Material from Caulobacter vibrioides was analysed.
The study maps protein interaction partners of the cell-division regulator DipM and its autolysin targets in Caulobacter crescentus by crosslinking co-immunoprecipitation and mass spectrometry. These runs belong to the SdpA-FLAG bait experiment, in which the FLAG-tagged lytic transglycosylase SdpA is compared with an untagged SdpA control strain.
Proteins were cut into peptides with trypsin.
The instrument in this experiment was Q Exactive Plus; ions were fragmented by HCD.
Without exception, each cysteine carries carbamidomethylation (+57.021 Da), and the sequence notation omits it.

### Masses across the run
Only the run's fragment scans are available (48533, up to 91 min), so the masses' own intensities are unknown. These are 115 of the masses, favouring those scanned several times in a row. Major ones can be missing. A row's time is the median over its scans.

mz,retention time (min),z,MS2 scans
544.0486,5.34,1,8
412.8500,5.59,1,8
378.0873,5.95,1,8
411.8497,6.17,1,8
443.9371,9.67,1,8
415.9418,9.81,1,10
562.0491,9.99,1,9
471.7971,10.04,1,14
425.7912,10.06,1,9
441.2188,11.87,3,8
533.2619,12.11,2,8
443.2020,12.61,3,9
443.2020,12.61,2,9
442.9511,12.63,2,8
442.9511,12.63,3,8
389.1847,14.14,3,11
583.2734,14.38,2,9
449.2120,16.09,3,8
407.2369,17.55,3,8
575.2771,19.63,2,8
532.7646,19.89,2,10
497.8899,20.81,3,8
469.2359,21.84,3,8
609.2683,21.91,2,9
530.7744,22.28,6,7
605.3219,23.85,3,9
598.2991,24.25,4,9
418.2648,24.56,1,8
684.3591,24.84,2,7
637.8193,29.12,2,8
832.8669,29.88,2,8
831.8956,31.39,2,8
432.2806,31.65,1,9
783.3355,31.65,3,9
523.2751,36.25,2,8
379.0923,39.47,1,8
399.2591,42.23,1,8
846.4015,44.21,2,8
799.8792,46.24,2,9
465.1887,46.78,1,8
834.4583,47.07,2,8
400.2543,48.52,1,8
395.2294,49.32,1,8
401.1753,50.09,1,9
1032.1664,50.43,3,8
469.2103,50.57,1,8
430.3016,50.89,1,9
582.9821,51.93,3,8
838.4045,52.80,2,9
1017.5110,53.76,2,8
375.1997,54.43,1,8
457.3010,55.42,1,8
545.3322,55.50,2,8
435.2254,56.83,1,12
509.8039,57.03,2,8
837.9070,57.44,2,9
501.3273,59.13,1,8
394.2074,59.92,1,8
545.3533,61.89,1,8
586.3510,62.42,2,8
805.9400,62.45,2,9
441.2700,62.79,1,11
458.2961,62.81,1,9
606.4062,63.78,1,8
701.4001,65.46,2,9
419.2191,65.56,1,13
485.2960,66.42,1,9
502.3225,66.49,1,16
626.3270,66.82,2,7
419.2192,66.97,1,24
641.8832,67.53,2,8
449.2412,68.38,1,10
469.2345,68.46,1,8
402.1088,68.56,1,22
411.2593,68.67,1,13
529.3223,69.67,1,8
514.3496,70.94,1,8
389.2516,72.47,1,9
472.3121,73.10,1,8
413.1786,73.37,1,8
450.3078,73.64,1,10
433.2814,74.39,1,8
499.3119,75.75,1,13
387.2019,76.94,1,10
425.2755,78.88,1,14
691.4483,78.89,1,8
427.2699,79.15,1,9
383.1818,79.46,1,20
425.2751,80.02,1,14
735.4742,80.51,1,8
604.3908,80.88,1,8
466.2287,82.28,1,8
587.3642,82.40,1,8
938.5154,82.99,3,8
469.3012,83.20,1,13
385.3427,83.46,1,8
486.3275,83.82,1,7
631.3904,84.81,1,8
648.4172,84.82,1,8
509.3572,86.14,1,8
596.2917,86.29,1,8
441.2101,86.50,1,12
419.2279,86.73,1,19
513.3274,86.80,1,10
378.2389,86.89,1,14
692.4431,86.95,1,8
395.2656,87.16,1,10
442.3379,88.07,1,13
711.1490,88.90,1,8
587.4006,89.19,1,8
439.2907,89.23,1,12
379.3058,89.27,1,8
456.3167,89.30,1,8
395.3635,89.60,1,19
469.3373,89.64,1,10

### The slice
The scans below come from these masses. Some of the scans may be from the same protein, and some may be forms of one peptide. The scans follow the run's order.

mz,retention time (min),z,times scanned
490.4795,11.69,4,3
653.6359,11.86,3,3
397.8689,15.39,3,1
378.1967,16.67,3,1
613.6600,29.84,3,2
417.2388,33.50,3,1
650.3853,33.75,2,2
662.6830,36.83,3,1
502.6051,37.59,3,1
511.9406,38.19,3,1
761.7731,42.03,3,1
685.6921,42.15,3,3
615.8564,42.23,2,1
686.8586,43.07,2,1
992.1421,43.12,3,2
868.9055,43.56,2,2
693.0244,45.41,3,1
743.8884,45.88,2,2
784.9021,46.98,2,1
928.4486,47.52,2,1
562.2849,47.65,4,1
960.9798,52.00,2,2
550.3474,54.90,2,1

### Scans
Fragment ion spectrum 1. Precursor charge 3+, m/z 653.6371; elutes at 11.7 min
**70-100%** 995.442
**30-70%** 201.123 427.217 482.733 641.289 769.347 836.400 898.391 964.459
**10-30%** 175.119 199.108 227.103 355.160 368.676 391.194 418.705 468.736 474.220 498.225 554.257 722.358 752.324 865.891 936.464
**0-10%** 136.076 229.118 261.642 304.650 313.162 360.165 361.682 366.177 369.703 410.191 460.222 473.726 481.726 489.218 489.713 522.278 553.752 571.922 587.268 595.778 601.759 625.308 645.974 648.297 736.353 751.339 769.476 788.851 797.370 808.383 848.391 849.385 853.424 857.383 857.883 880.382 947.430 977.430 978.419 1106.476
ID: DLHRAENQPEQSYSER
Confidence: firm
Other candidates: none in contention
Peaks accounted for:
m/z 136.08: imm(Y)
m/z 175.12: y1
m/z 199.11: int. PE-CO
m/z 201.12: a2
m/z 227.10: int. PE
m/z 229.12: b2
m/z 261.64: b4++
m/z 355.16: int. QPE
m/z 361.68: b6++
m/z 366.18: b3
m/z 391.19: y3
m/z 410.19: b7-NH3++
m/z 418.71: b7++
m/z 473.73: b8-H2O++
m/z 474.22: b8-NH3++
m/z 482.73: b8++
m/z 489.22: y8-H2O++
m/z 489.71: y8-NH3++
m/z 498.23: y8++
m/z 522.28: b4
m/z 554.26: y4
m/z 587.27: b10-NH3++
m/z 595.78: b10++
m/z 641.29: y5
m/z 722.36: b6
m/z 751.34: y6-H2O
m/z 752.32: y6-NH3
m/z 769.35: y6
m/z 788.85: y13-NH3++
m/z 797.37: y13++
m/z 836.40: b7
m/z 857.38: y14-NH3++
m/z 857.88: y14-NH3++ isotope
m/z 865.89: y14++
m/z 880.38: y7-H2O
m/z 898.39: y7
m/z 936.46: a8
m/z 947.43: b8-NH3
m/z 964.46: b8
m/z 977.43: y8-H2O
m/z 978.42: y8-NH3
m/z 995.44: y8
m/z 1106.48: y9-NH3

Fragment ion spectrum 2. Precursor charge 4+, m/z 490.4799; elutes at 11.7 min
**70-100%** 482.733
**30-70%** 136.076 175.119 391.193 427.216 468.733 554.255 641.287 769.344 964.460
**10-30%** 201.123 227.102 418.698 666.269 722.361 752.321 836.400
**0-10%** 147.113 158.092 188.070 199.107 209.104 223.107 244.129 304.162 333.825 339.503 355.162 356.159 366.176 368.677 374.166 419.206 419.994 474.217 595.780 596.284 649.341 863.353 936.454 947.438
The same neutral mass as scan 1, in a different charge state and at about the same time. The peaks in common include that scan's b8, b8++, b10++, y1, y3, y4, y5 and y6.
ID: DLHRAENQPEQSYSER
Confidence: firm
Other candidates: none in contention
Peaks accounted for:
m/z 136.08: imm(Y)
m/z 158.09: y1-NH3
m/z 175.12: y1
m/z 199.11: int. PE-CO
m/z 201.12: a2
m/z 227.10: int. PE
m/z 304.16: y2
m/z 355.16: int. QPE
m/z 366.18: b3
m/z 374.17: y3-NH3
m/z 391.19: y3
m/z 474.22: b8-NH3++
m/z 482.73: b8++
m/z 554.26: y4
m/z 595.78: b10++
m/z 596.28: b10++ isotope
m/z 641.29: y5
m/z 722.36: b6
m/z 752.32: y6-NH3
m/z 769.34: y6
m/z 836.40: b7
m/z 947.44: b8-NH3
m/z 964.46: b8

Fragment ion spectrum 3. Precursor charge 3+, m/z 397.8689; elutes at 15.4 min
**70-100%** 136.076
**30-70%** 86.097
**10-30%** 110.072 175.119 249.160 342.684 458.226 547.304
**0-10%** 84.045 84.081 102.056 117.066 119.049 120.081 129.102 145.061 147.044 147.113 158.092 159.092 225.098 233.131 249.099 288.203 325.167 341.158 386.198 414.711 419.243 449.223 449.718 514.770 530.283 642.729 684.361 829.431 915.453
ID: YISGSHQMLR
Confidence: firm
Other candidates: none in contention
Peaks accounted for:
m/z 84.05: imm(Q-NH3)
m/z 86.10: imm(L/I)
m/z 110.07: imm(H)
m/z 117.07: int. SG-CO
m/z 136.08: imm(Y)
m/z 145.06: int. SG
m/z 158.09: y1-NH3
m/z 175.12: y1
m/z 225.10: int. SH
m/z 249.16: a2
m/z 288.20: y2
m/z 342.68: y5++
m/z 386.20: y6++
m/z 414.71: y7++
m/z 419.24: y3
m/z 449.22: y8-H2O++
m/z 449.72: y8-NH3++
m/z 458.23: y8++
m/z 514.77: y9++
m/z 547.30: y4
m/z 684.36: y5
m/z 915.45: y8

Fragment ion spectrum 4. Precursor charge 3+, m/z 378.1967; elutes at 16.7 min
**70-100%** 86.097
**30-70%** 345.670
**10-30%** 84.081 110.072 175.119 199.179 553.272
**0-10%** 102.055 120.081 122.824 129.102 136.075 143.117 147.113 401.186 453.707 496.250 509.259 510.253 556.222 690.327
ID: LLSEHGSFSR
Confidence: firm
Other candidates: none in contention
Peaks accounted for:
m/z 86.10: imm(L/I)
m/z 102.06: imm(E)
m/z 110.07: imm(H)
m/z 120.08: imm(F)
m/z 175.12: y1
m/z 199.18: a2
m/z 345.67: y6++
m/z 401.19: y7-H2O++
m/z 453.71: y8++
m/z 496.25: y4
m/z 510.25: y9++
m/z 553.27: y5
m/z 690.33: y6

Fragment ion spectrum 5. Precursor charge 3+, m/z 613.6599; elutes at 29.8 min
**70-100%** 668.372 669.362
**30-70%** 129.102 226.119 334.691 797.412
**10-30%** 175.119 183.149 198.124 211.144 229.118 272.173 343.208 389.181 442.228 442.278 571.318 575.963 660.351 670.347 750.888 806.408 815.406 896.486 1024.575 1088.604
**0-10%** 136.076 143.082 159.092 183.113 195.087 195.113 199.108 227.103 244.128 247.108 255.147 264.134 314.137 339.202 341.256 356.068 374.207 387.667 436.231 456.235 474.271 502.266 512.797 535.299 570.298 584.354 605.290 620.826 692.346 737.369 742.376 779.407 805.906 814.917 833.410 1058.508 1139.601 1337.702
ID: LPQYPTDKVEPEVAPR
Confidence: firm
Other candidates: none in contention
Peaks accounted for:
m/z 136.08: imm(Y)
m/z 175.12: y1
m/z 183.15: a2
m/z 198.12: int. PQ-CO
m/z 199.11: int. PT
m/z 211.14: b2
m/z 226.12: int. PQ
m/z 227.10: int. EP
m/z 229.12: int. VE
m/z 244.13: int. DK
m/z 255.15: y2-NH3
m/z 272.17: y2
m/z 314.14: int. PTD
m/z 334.69: y6++
m/z 339.20: b3
m/z 343.21: y3
m/z 389.18: int. PQY
m/z 442.23: int. PTDK
m/z 442.28: y4
m/z 474.27: a4
m/z 502.27: b4
m/z 512.80: y9++
m/z 570.30: y10++
m/z 571.32: y5
m/z 575.96: y15+++
m/z 620.83: y11++
m/z 660.35: y12-H2O++
m/z 668.37: y6
m/z 669.36: y12++
m/z 742.38: y13-NH3++
m/z 750.89: y13++
m/z 779.41: y7-H2O
m/z 797.41: y7
m/z 805.91: y14-H2O++
m/z 806.41: y14-NH3++
m/z 814.92: y14++
m/z 815.41: b7
m/z 896.49: y8
m/z 1024.58: y9
m/z 1139.60: y10
m/z 1337.70: y12

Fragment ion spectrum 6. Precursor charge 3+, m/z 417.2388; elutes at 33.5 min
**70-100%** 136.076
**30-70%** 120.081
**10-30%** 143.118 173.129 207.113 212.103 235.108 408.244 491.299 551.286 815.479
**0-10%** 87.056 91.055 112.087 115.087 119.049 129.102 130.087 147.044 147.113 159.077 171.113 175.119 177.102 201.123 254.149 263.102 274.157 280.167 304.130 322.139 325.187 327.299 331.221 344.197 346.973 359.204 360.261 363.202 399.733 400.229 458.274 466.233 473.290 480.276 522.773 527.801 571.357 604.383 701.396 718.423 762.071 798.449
ID: YASLPNIMK(+14.02)AK
Confidence: good
Other candidates: none in contention
Peaks accounted for:
m/z 87.06: imm(N)
m/z 129.10: y1-H2O
m/z 130.09: y1-NH3
m/z 136.08: imm(Y)
m/z 147.11: y1
m/z 159.08: int. AS
m/z 201.12: y2-NH3
m/z 207.11: a2
m/z 212.10: int. PN
m/z 235.11: b2
m/z 274.16: int. MK(+14.02)
m/z 304.13: b3-H2O
m/z 322.14: b3
m/z 325.19: int. LPN
m/z 360.26: y3
m/z 399.73: y7-NH3++
m/z 408.24: y7++
m/z 473.29: y4-H2O
m/z 491.30: y4
m/z 604.38: y5
m/z 701.40: y6-NH3
m/z 718.42: y6
m/z 798.45: y7-NH3
m/z 815.48: y7

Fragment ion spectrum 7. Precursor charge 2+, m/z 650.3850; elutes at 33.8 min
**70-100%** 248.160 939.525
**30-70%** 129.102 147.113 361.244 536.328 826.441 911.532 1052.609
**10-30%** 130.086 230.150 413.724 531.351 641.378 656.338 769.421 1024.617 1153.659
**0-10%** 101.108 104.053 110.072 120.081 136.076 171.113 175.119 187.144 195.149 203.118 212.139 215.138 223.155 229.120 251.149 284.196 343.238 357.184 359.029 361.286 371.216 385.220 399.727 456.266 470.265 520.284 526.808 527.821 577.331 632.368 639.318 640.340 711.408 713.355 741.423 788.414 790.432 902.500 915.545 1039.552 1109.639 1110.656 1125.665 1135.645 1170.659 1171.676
ID: IDREAAIGILTK
Confidence: firm
Other candidates: none in contention
Peaks accounted for:
m/z 101.11: imm(K)
m/z 129.10: y1-H2O
m/z 130.09: y1-NH3
m/z 147.11: y1
m/z 171.11: int. IG
m/z 187.14: int. LT-CO
m/z 215.14: int. LT
m/z 229.12: b2
m/z 230.15: y2-H2O
m/z 248.16: y2
m/z 284.20: int. IGI
m/z 361.24: y3
m/z 385.22: b3
m/z 413.72: b8++
m/z 470.27: b9++
m/z 526.81: b10++
m/z 527.82: y10-NH3++
m/z 531.35: y5
m/z 536.33: y10++
m/z 577.33: b11++
m/z 641.38: prec-H2O++
m/z 656.34: b6
m/z 741.42: a7
m/z 769.42: b7
m/z 826.44: b8
m/z 911.53: a9
m/z 915.55: y9
m/z 939.53: b9
m/z 1024.62: a10
m/z 1052.61: b10
m/z 1125.67: a11
m/z 1135.65: b11-H2O
m/z 1153.66: b11

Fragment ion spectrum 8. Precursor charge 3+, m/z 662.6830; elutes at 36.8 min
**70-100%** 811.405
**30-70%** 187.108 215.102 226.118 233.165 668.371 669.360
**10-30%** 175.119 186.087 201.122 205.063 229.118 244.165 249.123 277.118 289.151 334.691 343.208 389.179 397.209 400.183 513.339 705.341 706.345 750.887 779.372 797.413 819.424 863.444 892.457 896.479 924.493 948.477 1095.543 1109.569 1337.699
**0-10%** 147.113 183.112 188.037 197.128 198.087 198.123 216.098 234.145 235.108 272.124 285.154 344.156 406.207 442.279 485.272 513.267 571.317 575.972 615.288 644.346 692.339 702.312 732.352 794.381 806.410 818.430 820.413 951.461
Relative to scan 5, the neutral mass is about 147.07 Da heavier. Shared peaks include scan 5's y5, y6, y6++, y7, y8, y12, y12++ and y13++.
ID: FLPQYPTDKVEPEVAPR
Confidence: firm
Other candidates: none in contention
Peaks accounted for:
m/z 175.12: y1
m/z 233.17: a2
m/z 334.69: y6++
m/z 343.21: y3
m/z 389.18: int. PQY
m/z 397.21: int. PEVA
m/z 442.28: y4
m/z 571.32: y5
m/z 668.37: y6
m/z 669.36: y12++
m/z 702.31: int. PQYPTD
m/z 750.89: y13++
m/z 797.41: y7
m/z 806.41: y14-NH3++
m/z 863.44: y15++
m/z 896.48: y8
m/z 1337.70: y12

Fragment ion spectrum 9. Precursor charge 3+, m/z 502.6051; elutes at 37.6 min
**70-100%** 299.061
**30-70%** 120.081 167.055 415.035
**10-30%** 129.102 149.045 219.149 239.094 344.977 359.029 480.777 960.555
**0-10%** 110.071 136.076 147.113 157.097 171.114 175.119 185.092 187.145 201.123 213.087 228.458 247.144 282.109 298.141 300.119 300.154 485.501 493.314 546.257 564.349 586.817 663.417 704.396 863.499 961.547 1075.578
ID: VFSPDPAEVAFAKK
Confidence: firm
Other candidates: none in contention
Peaks accounted for:
m/z 120.08: imm(F)
m/z 129.10: y1-H2O
m/z 147.11: y1
m/z 219.15: a2
m/z 247.14: b2
m/z 282.11: int. SPD-H2O
m/z 298.14: int. PAE
m/z 300.12: int. SPD
m/z 300.15: int. AEV
m/z 480.78: y9++
m/z 493.31: y4
m/z 546.26: b5
m/z 564.35: y5
m/z 586.82: y11++
m/z 663.42: y6
m/z 863.50: y8
m/z 960.56: y9
m/z 1075.58: y10

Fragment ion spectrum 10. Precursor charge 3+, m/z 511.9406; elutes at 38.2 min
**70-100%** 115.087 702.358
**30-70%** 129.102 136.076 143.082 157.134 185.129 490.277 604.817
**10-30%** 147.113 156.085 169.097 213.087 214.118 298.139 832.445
ID: RVFSPDPAEVAFAK
Confidence: tentative
Other candidates: none in contention
Peaks accounted for:
m/z 129.10: y1-H2O
m/z 147.11: y1
m/z 298.14: int. PAE
m/z 490.28: b4
m/z 702.36: b6
m/z 832.45: y8

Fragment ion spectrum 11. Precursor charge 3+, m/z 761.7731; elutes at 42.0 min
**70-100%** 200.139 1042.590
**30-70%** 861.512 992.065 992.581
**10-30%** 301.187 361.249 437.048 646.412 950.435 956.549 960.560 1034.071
ID: AKTAGLRPLAEGGTVSQALTTLK
Confidence: good
Other candidates: none in contention
Peaks accounted for:
m/z 200.14: b2
m/z 301.19: b3
m/z 361.25: y3
m/z 646.41: y6
m/z 861.51: y8
m/z 956.55: y19++
m/z 992.07: y20++
m/z 1034.07: y21-NH3++
m/z 1042.59: y21++

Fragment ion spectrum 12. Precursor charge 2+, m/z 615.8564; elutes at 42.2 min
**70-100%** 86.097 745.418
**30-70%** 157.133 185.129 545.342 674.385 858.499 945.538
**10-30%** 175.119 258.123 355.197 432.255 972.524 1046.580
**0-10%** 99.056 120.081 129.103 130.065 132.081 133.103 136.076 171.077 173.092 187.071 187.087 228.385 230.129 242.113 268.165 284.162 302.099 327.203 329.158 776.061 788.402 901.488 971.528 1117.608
ID: LATSLAELGVTR
Confidence: firm
Other candidates: none in contention
Peaks accounted for:
m/z 86.10: imm(L/I)
m/z 157.13: a2
m/z 173.09: int. AT
m/z 175.12: y1
m/z 185.13: b2
m/z 268.17: b3-H2O
m/z 355.20: b4-H2O
m/z 432.26: y4
m/z 545.34: y5
m/z 674.39: y6
m/z 745.42: y7
m/z 858.50: y8
m/z 945.54: y9
m/z 1046.58: y10
m/z 1117.61: y11

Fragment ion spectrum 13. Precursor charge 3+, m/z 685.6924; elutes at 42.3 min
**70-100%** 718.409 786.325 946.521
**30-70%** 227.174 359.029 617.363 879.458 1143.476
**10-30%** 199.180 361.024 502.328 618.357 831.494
ID: APETTGGDGPLLDLTDAGVKK
Confidence: good
Other candidates: none in contention
Peaks accounted for:
m/z 199.18: int. LL-CO
m/z 227.17: int. LL
m/z 502.33: y5
m/z 617.36: y6
m/z 718.41: y7
m/z 786.33: b9
m/z 831.49: y8
m/z 879.46: y18++
m/z 946.52: y9

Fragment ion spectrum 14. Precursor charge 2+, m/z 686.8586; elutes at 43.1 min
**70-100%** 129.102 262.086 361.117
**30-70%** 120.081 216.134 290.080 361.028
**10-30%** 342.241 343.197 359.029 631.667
ID: CEAEAAALSKPLL
Confidence: good
Other candidates: none in contention
Peaks accounted for:
m/z 216.13: int. SK
m/z 262.09: a2
m/z 290.08: b2
m/z 342.24: y3
m/z 343.20: int. AALS
m/z 361.12: b3

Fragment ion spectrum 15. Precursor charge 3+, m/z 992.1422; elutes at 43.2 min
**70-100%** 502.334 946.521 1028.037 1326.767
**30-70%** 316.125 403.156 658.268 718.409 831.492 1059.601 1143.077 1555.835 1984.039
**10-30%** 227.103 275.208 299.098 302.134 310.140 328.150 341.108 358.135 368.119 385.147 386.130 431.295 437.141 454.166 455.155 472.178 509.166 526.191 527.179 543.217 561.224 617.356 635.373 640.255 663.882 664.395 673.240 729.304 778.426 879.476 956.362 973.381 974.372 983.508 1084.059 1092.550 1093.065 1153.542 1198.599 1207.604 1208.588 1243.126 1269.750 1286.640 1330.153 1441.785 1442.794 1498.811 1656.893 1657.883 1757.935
Relative to scan 13, this peptide measures about 919.35 Da heavier. Shared peaks include that scan's y5, y6, y7, y8, y9 and y18++.
ID: SNNSSAETEAPETTGGDGPLLDLTDAGVKK
Confidence: firm
Other candidates: none in contention
Peaks accounted for:
m/z 227.10: int. PE
m/z 275.21: y2
m/z 299.10: b3-NH3
m/z 302.13: int. AET
m/z 310.14: int. PET-H2O
m/z 316.13: b3
m/z 328.15: int. PET
m/z 385.15: b4-H2O
m/z 386.13: b4-NH3
m/z 403.16: b4
m/z 431.30: y4
m/z 472.18: b5-H2O
m/z 502.33: y5
m/z 543.22: b6-H2O
m/z 561.22: b6
m/z 617.36: y6
m/z 635.37: y12++
m/z 663.88: y13++
m/z 673.24: b7-NH3
m/z 718.41: y7
m/z 778.43: y16++
m/z 831.49: y8
m/z 879.48: y18++
m/z 946.52: y9
m/z 973.38: b10-H2O
m/z 974.37: b10-NH3
m/z 983.51: y20-H2O++
m/z 1028.04: y21++
m/z 1059.60: y10
m/z 1084.06: y22-NH3++
m/z 1092.55: y22++
m/z 1143.08: y23++
m/z 1198.60: y24-H2O++
m/z 1207.60: y24++
m/z 1243.13: y25++
m/z 1269.75: y12
m/z 1286.64: y26++
m/z 1326.77: y13
m/z 1330.15: y27++
m/z 1441.79: y14
m/z 1442.79: y14 isotope
m/z 1498.81: y15
m/z 1555.84: y16
m/z 1656.89: y17
m/z 1657.88: y17 isotope
m/z 1757.94: y18
m/z 1984.04: y20

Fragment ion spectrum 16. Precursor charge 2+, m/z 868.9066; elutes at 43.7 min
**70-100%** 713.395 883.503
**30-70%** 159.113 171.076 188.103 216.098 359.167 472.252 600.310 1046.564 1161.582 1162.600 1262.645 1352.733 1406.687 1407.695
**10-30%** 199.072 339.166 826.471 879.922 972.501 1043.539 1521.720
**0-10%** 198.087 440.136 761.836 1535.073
ID: unidentified

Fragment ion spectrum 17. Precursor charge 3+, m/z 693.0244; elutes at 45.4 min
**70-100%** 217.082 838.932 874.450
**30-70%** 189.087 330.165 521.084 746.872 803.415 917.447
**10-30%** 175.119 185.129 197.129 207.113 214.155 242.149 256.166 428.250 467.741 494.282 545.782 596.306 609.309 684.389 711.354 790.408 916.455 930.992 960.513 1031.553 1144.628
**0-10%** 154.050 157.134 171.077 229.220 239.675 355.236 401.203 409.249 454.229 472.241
ID: SEIAALATETGVPIDDYRR
Confidence: firm
Other candidates: none in contention
Peaks accounted for:
m/z 157.13: int. IA-CO
m/z 175.12: y1
m/z 185.13: int. IA
m/z 189.09: a2
m/z 197.13: int. VP
m/z 217.08: b2
m/z 256.17: int. IAA
m/z 330.17: b3
m/z 401.20: b4
m/z 454.23: b5-H2O
m/z 467.74: y7++
m/z 472.24: b5
m/z 494.28: y3
m/z 545.78: y9++
m/z 596.31: y10++
m/z 609.31: y4
m/z 711.35: y12++
m/z 746.87: y13++
m/z 803.42: y14++
m/z 838.93: y15++
m/z 874.45: y16++
m/z 916.46: y7-H2O
m/z 917.45: y7-NH3
m/z 930.99: y17++
Probably mixed in: QLLAGIGAYAPSPK, charge 2, m/z 693.39; its peaks: b2 242.15, b3 355.24, y4 428.25, y8 790.41, y10 960.51, y11 1031.55, y12 1144.63

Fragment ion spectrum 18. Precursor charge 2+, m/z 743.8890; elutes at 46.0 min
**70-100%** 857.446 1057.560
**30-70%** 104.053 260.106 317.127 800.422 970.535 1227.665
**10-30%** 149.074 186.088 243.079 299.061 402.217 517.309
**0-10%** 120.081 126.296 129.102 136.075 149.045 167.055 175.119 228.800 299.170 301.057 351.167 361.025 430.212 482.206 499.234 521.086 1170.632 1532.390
ID: MQGISLGPADLAASR
Confidence: firm
Other candidates: none in contention
Peaks accounted for:
m/z 104.05: imm(M)
m/z 175.12: y1
m/z 186.09: int. QG
m/z 243.08: b2-NH3
m/z 260.11: b2
m/z 299.17: int. QGI
m/z 317.13: b3
m/z 402.22: a4
m/z 430.21: b4
m/z 499.23: b5-H2O
m/z 517.31: y5
m/z 800.42: y8
m/z 857.45: y9
m/z 970.54: y10
m/z 1057.56: y11
m/z 1227.67: y13

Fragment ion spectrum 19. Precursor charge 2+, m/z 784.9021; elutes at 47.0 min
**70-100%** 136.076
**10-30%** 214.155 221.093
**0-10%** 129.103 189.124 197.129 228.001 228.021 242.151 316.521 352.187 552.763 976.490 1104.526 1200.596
ID: QIAGKDAEYAGLYGL
Confidence: good
Other candidates: none in contention
Peaks accounted for:
m/z 136.08: imm(Y)
m/z 189.12: y2
m/z 214.16: a2
m/z 221.09: int. YG
m/z 242.15: b2
m/z 352.19: y3
m/z 552.76: b11++
m/z 976.49: b9
m/z 1104.53: b11
m/z 1200.60: b12-NH3

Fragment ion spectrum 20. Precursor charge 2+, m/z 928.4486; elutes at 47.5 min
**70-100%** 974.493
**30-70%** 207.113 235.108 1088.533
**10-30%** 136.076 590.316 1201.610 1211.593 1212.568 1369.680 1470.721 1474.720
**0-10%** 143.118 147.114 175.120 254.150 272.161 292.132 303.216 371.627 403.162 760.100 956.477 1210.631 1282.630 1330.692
ID: AYFGSELNPTWSEQVK
Confidence: good
Other candidates: none in contention
Peaks accounted for:
m/z 136.08: imm(Y)
m/z 147.11: y1
m/z 207.11: a2
m/z 235.11: b2
m/z 292.13: int. FGS
m/z 403.16: int. WSE
m/z 590.32: y5
m/z 956.48: y8-H2O
m/z 974.49: y8
m/z 1088.53: y9
m/z 1201.61: y10
m/z 1474.72: y13

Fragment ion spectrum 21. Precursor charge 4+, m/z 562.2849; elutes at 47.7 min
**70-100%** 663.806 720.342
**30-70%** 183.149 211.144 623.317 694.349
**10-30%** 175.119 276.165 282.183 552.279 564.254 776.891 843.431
ID: VDREDRSPGDGAALLAAFETR
Confidence: good
Other candidates: none in contention
Peaks accounted for:
m/z 175.12: y1
m/z 276.17: y2
m/z 552.28: y4
m/z 564.25: b10++
m/z 623.32: y5
m/z 663.81: b13++
m/z 694.35: y6
m/z 720.34: b14++
m/z 776.89: b15++

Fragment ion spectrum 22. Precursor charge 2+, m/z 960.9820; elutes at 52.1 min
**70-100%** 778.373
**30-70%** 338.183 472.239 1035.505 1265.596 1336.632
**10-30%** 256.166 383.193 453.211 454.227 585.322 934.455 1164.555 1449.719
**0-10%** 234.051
Against scan 17, the neutral mass is about 156.10 Da lighter. Shared peaks include that scan's b5. Moved by the same mass: that scan's y3 to 338.18 (y2 here), y4 to 453.21 (y3 here).
ID: SEIAALATETGVPIDDYR
Confidence: firm
Other candidates: none in contention
Peaks accounted for:
m/z 256.17: int. IAA
m/z 338.18: y2
m/z 383.19: b4-H2O
m/z 453.21: y3
m/z 454.23: b5-H2O
m/z 472.24: b5
m/z 585.32: b6
m/z 778.37: y6
m/z 934.46: y8
m/z 1035.51: y9
m/z 1164.56: y10
m/z 1265.60: y11
m/z 1336.63: y12
m/z 1449.72: y13

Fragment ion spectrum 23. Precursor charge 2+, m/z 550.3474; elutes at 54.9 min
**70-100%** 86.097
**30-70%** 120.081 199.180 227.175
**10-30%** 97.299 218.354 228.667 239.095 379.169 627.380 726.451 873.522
ID: ILFVGPLAAAK
Confidence: good
Other candidates: none in contention
Peaks accounted for:
m/z 86.10: imm(L/I)
m/z 120.08: imm(F)
m/z 199.18: a2
m/z 227.18: b2
m/z 627.38: b6
m/z 726.45: y8
m/z 873.52: y9

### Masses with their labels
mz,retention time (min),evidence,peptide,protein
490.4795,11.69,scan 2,DLHRAENQPEQSYSER,CarD-family transcriptional regulator (A0A0H3C7K7)
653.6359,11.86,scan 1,DLHRAENQPEQSYSER,CarD-family transcriptional regulator (A0A0H3C7K7)
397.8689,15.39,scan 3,YISGSHQMLR,hldE
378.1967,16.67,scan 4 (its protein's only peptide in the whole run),LLSEHGSFSR,LysR-family transcriptional regulator (A0A0H3CCL0) (rests on one peptide)
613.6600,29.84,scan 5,LPQYPTDKVEPEVAPR,Uncharacterized protein (A0A0H3C7F4)
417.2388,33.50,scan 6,YASLPNIMK(+14.02)AK,Electron transfer flavoprotein subunit beta (A0A0H3C4K0)
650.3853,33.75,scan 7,IDREAAIGILTK,CarD-family transcriptional regulator (A0A0H3C7K7)
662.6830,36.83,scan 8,FLPQYPTDKVEPEVAPR,Uncharacterized protein (A0A0H3C7F4)
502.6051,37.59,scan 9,VFSPDPAEVAFAKK,Citrate lyase beta subunit (A0A0H3CAR4)
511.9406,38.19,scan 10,RVFSPDPAEVAFAK (uncertain),"Citrate lyase beta subunit (A0A0H3CAR4), if the peptide is right"
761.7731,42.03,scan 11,AKTAGLRPLAEGGTVSQALTTLK,CarD-family transcriptional regulator (A0A0H3C7K7)
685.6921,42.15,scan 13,APETTGGDGPLLDLTDAGVKK,rpoD
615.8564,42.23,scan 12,LATSLAELGVTR,Uncharacterized protein (A0A0H3C7F4)
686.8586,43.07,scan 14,CEAEAAALSKPLL,Acid phosphatase (A0A0H3C548)
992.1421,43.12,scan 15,SNNSSAETEAPETTGGDGPLLDLTDAGVKK,rpoD
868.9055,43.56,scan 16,unassigned,-
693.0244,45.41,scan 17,SEIAALATETGVPIDDYRR,rpoD
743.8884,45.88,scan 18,MQGISLGPADLAASR,Citrate lyase beta subunit (A0A0H3CAR4)
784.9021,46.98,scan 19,QIAGKDAEYAGLYGL,Citrate lyase beta subunit (A0A0H3CAR4)
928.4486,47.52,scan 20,AYFGSELNPTWSEQVK,rpoD
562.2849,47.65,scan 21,VDREDRSPGDGAALLAAFETR,hldE
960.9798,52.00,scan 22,SEIAALATETGVPIDDYR,rpoD
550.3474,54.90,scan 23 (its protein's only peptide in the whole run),ILFVGPLAAAK,Metal-dependent hydrolase (A0A0H3C7L1) (rests on one peptide)

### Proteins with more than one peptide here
- Scans 1, 2, 7 and 11: 3 peptides of CarD-family transcriptional regulator (CCNA_00690, A0A0H3C7K7). These scans cover residues 58-80, 115-130 and 150-161 of its 167 residues.
- Scans 3 and 21: 2 peptides of Bifunctional protein HldE (hldE, Q9A2C5). These scans cover residues 114-144 of its 483 residues.
- Scans 5, 8 and 12: 3 peptides of Uncharacterized protein (CCNA_01154, A0A0H3C7F4). These scans cover residues 7-23 and 175-186 of its 229 residues.
- Scans 9, 18 and 19: 3 peptides of Citrate lyase beta subunit (CCNA_03094, A0A0H3CAR4). These scans cover residues 179-193, 289-302 and 338-352 of its 352 residues. Scan 10 may belong here too.
- Scans 13, 15, 17, 20 and 22: 5 peptides of RNA polymerase sigma factor RpoD (rpoD, P52324). These scans cover residues 2-31, 344-359 and 381-399 of its 652 residues.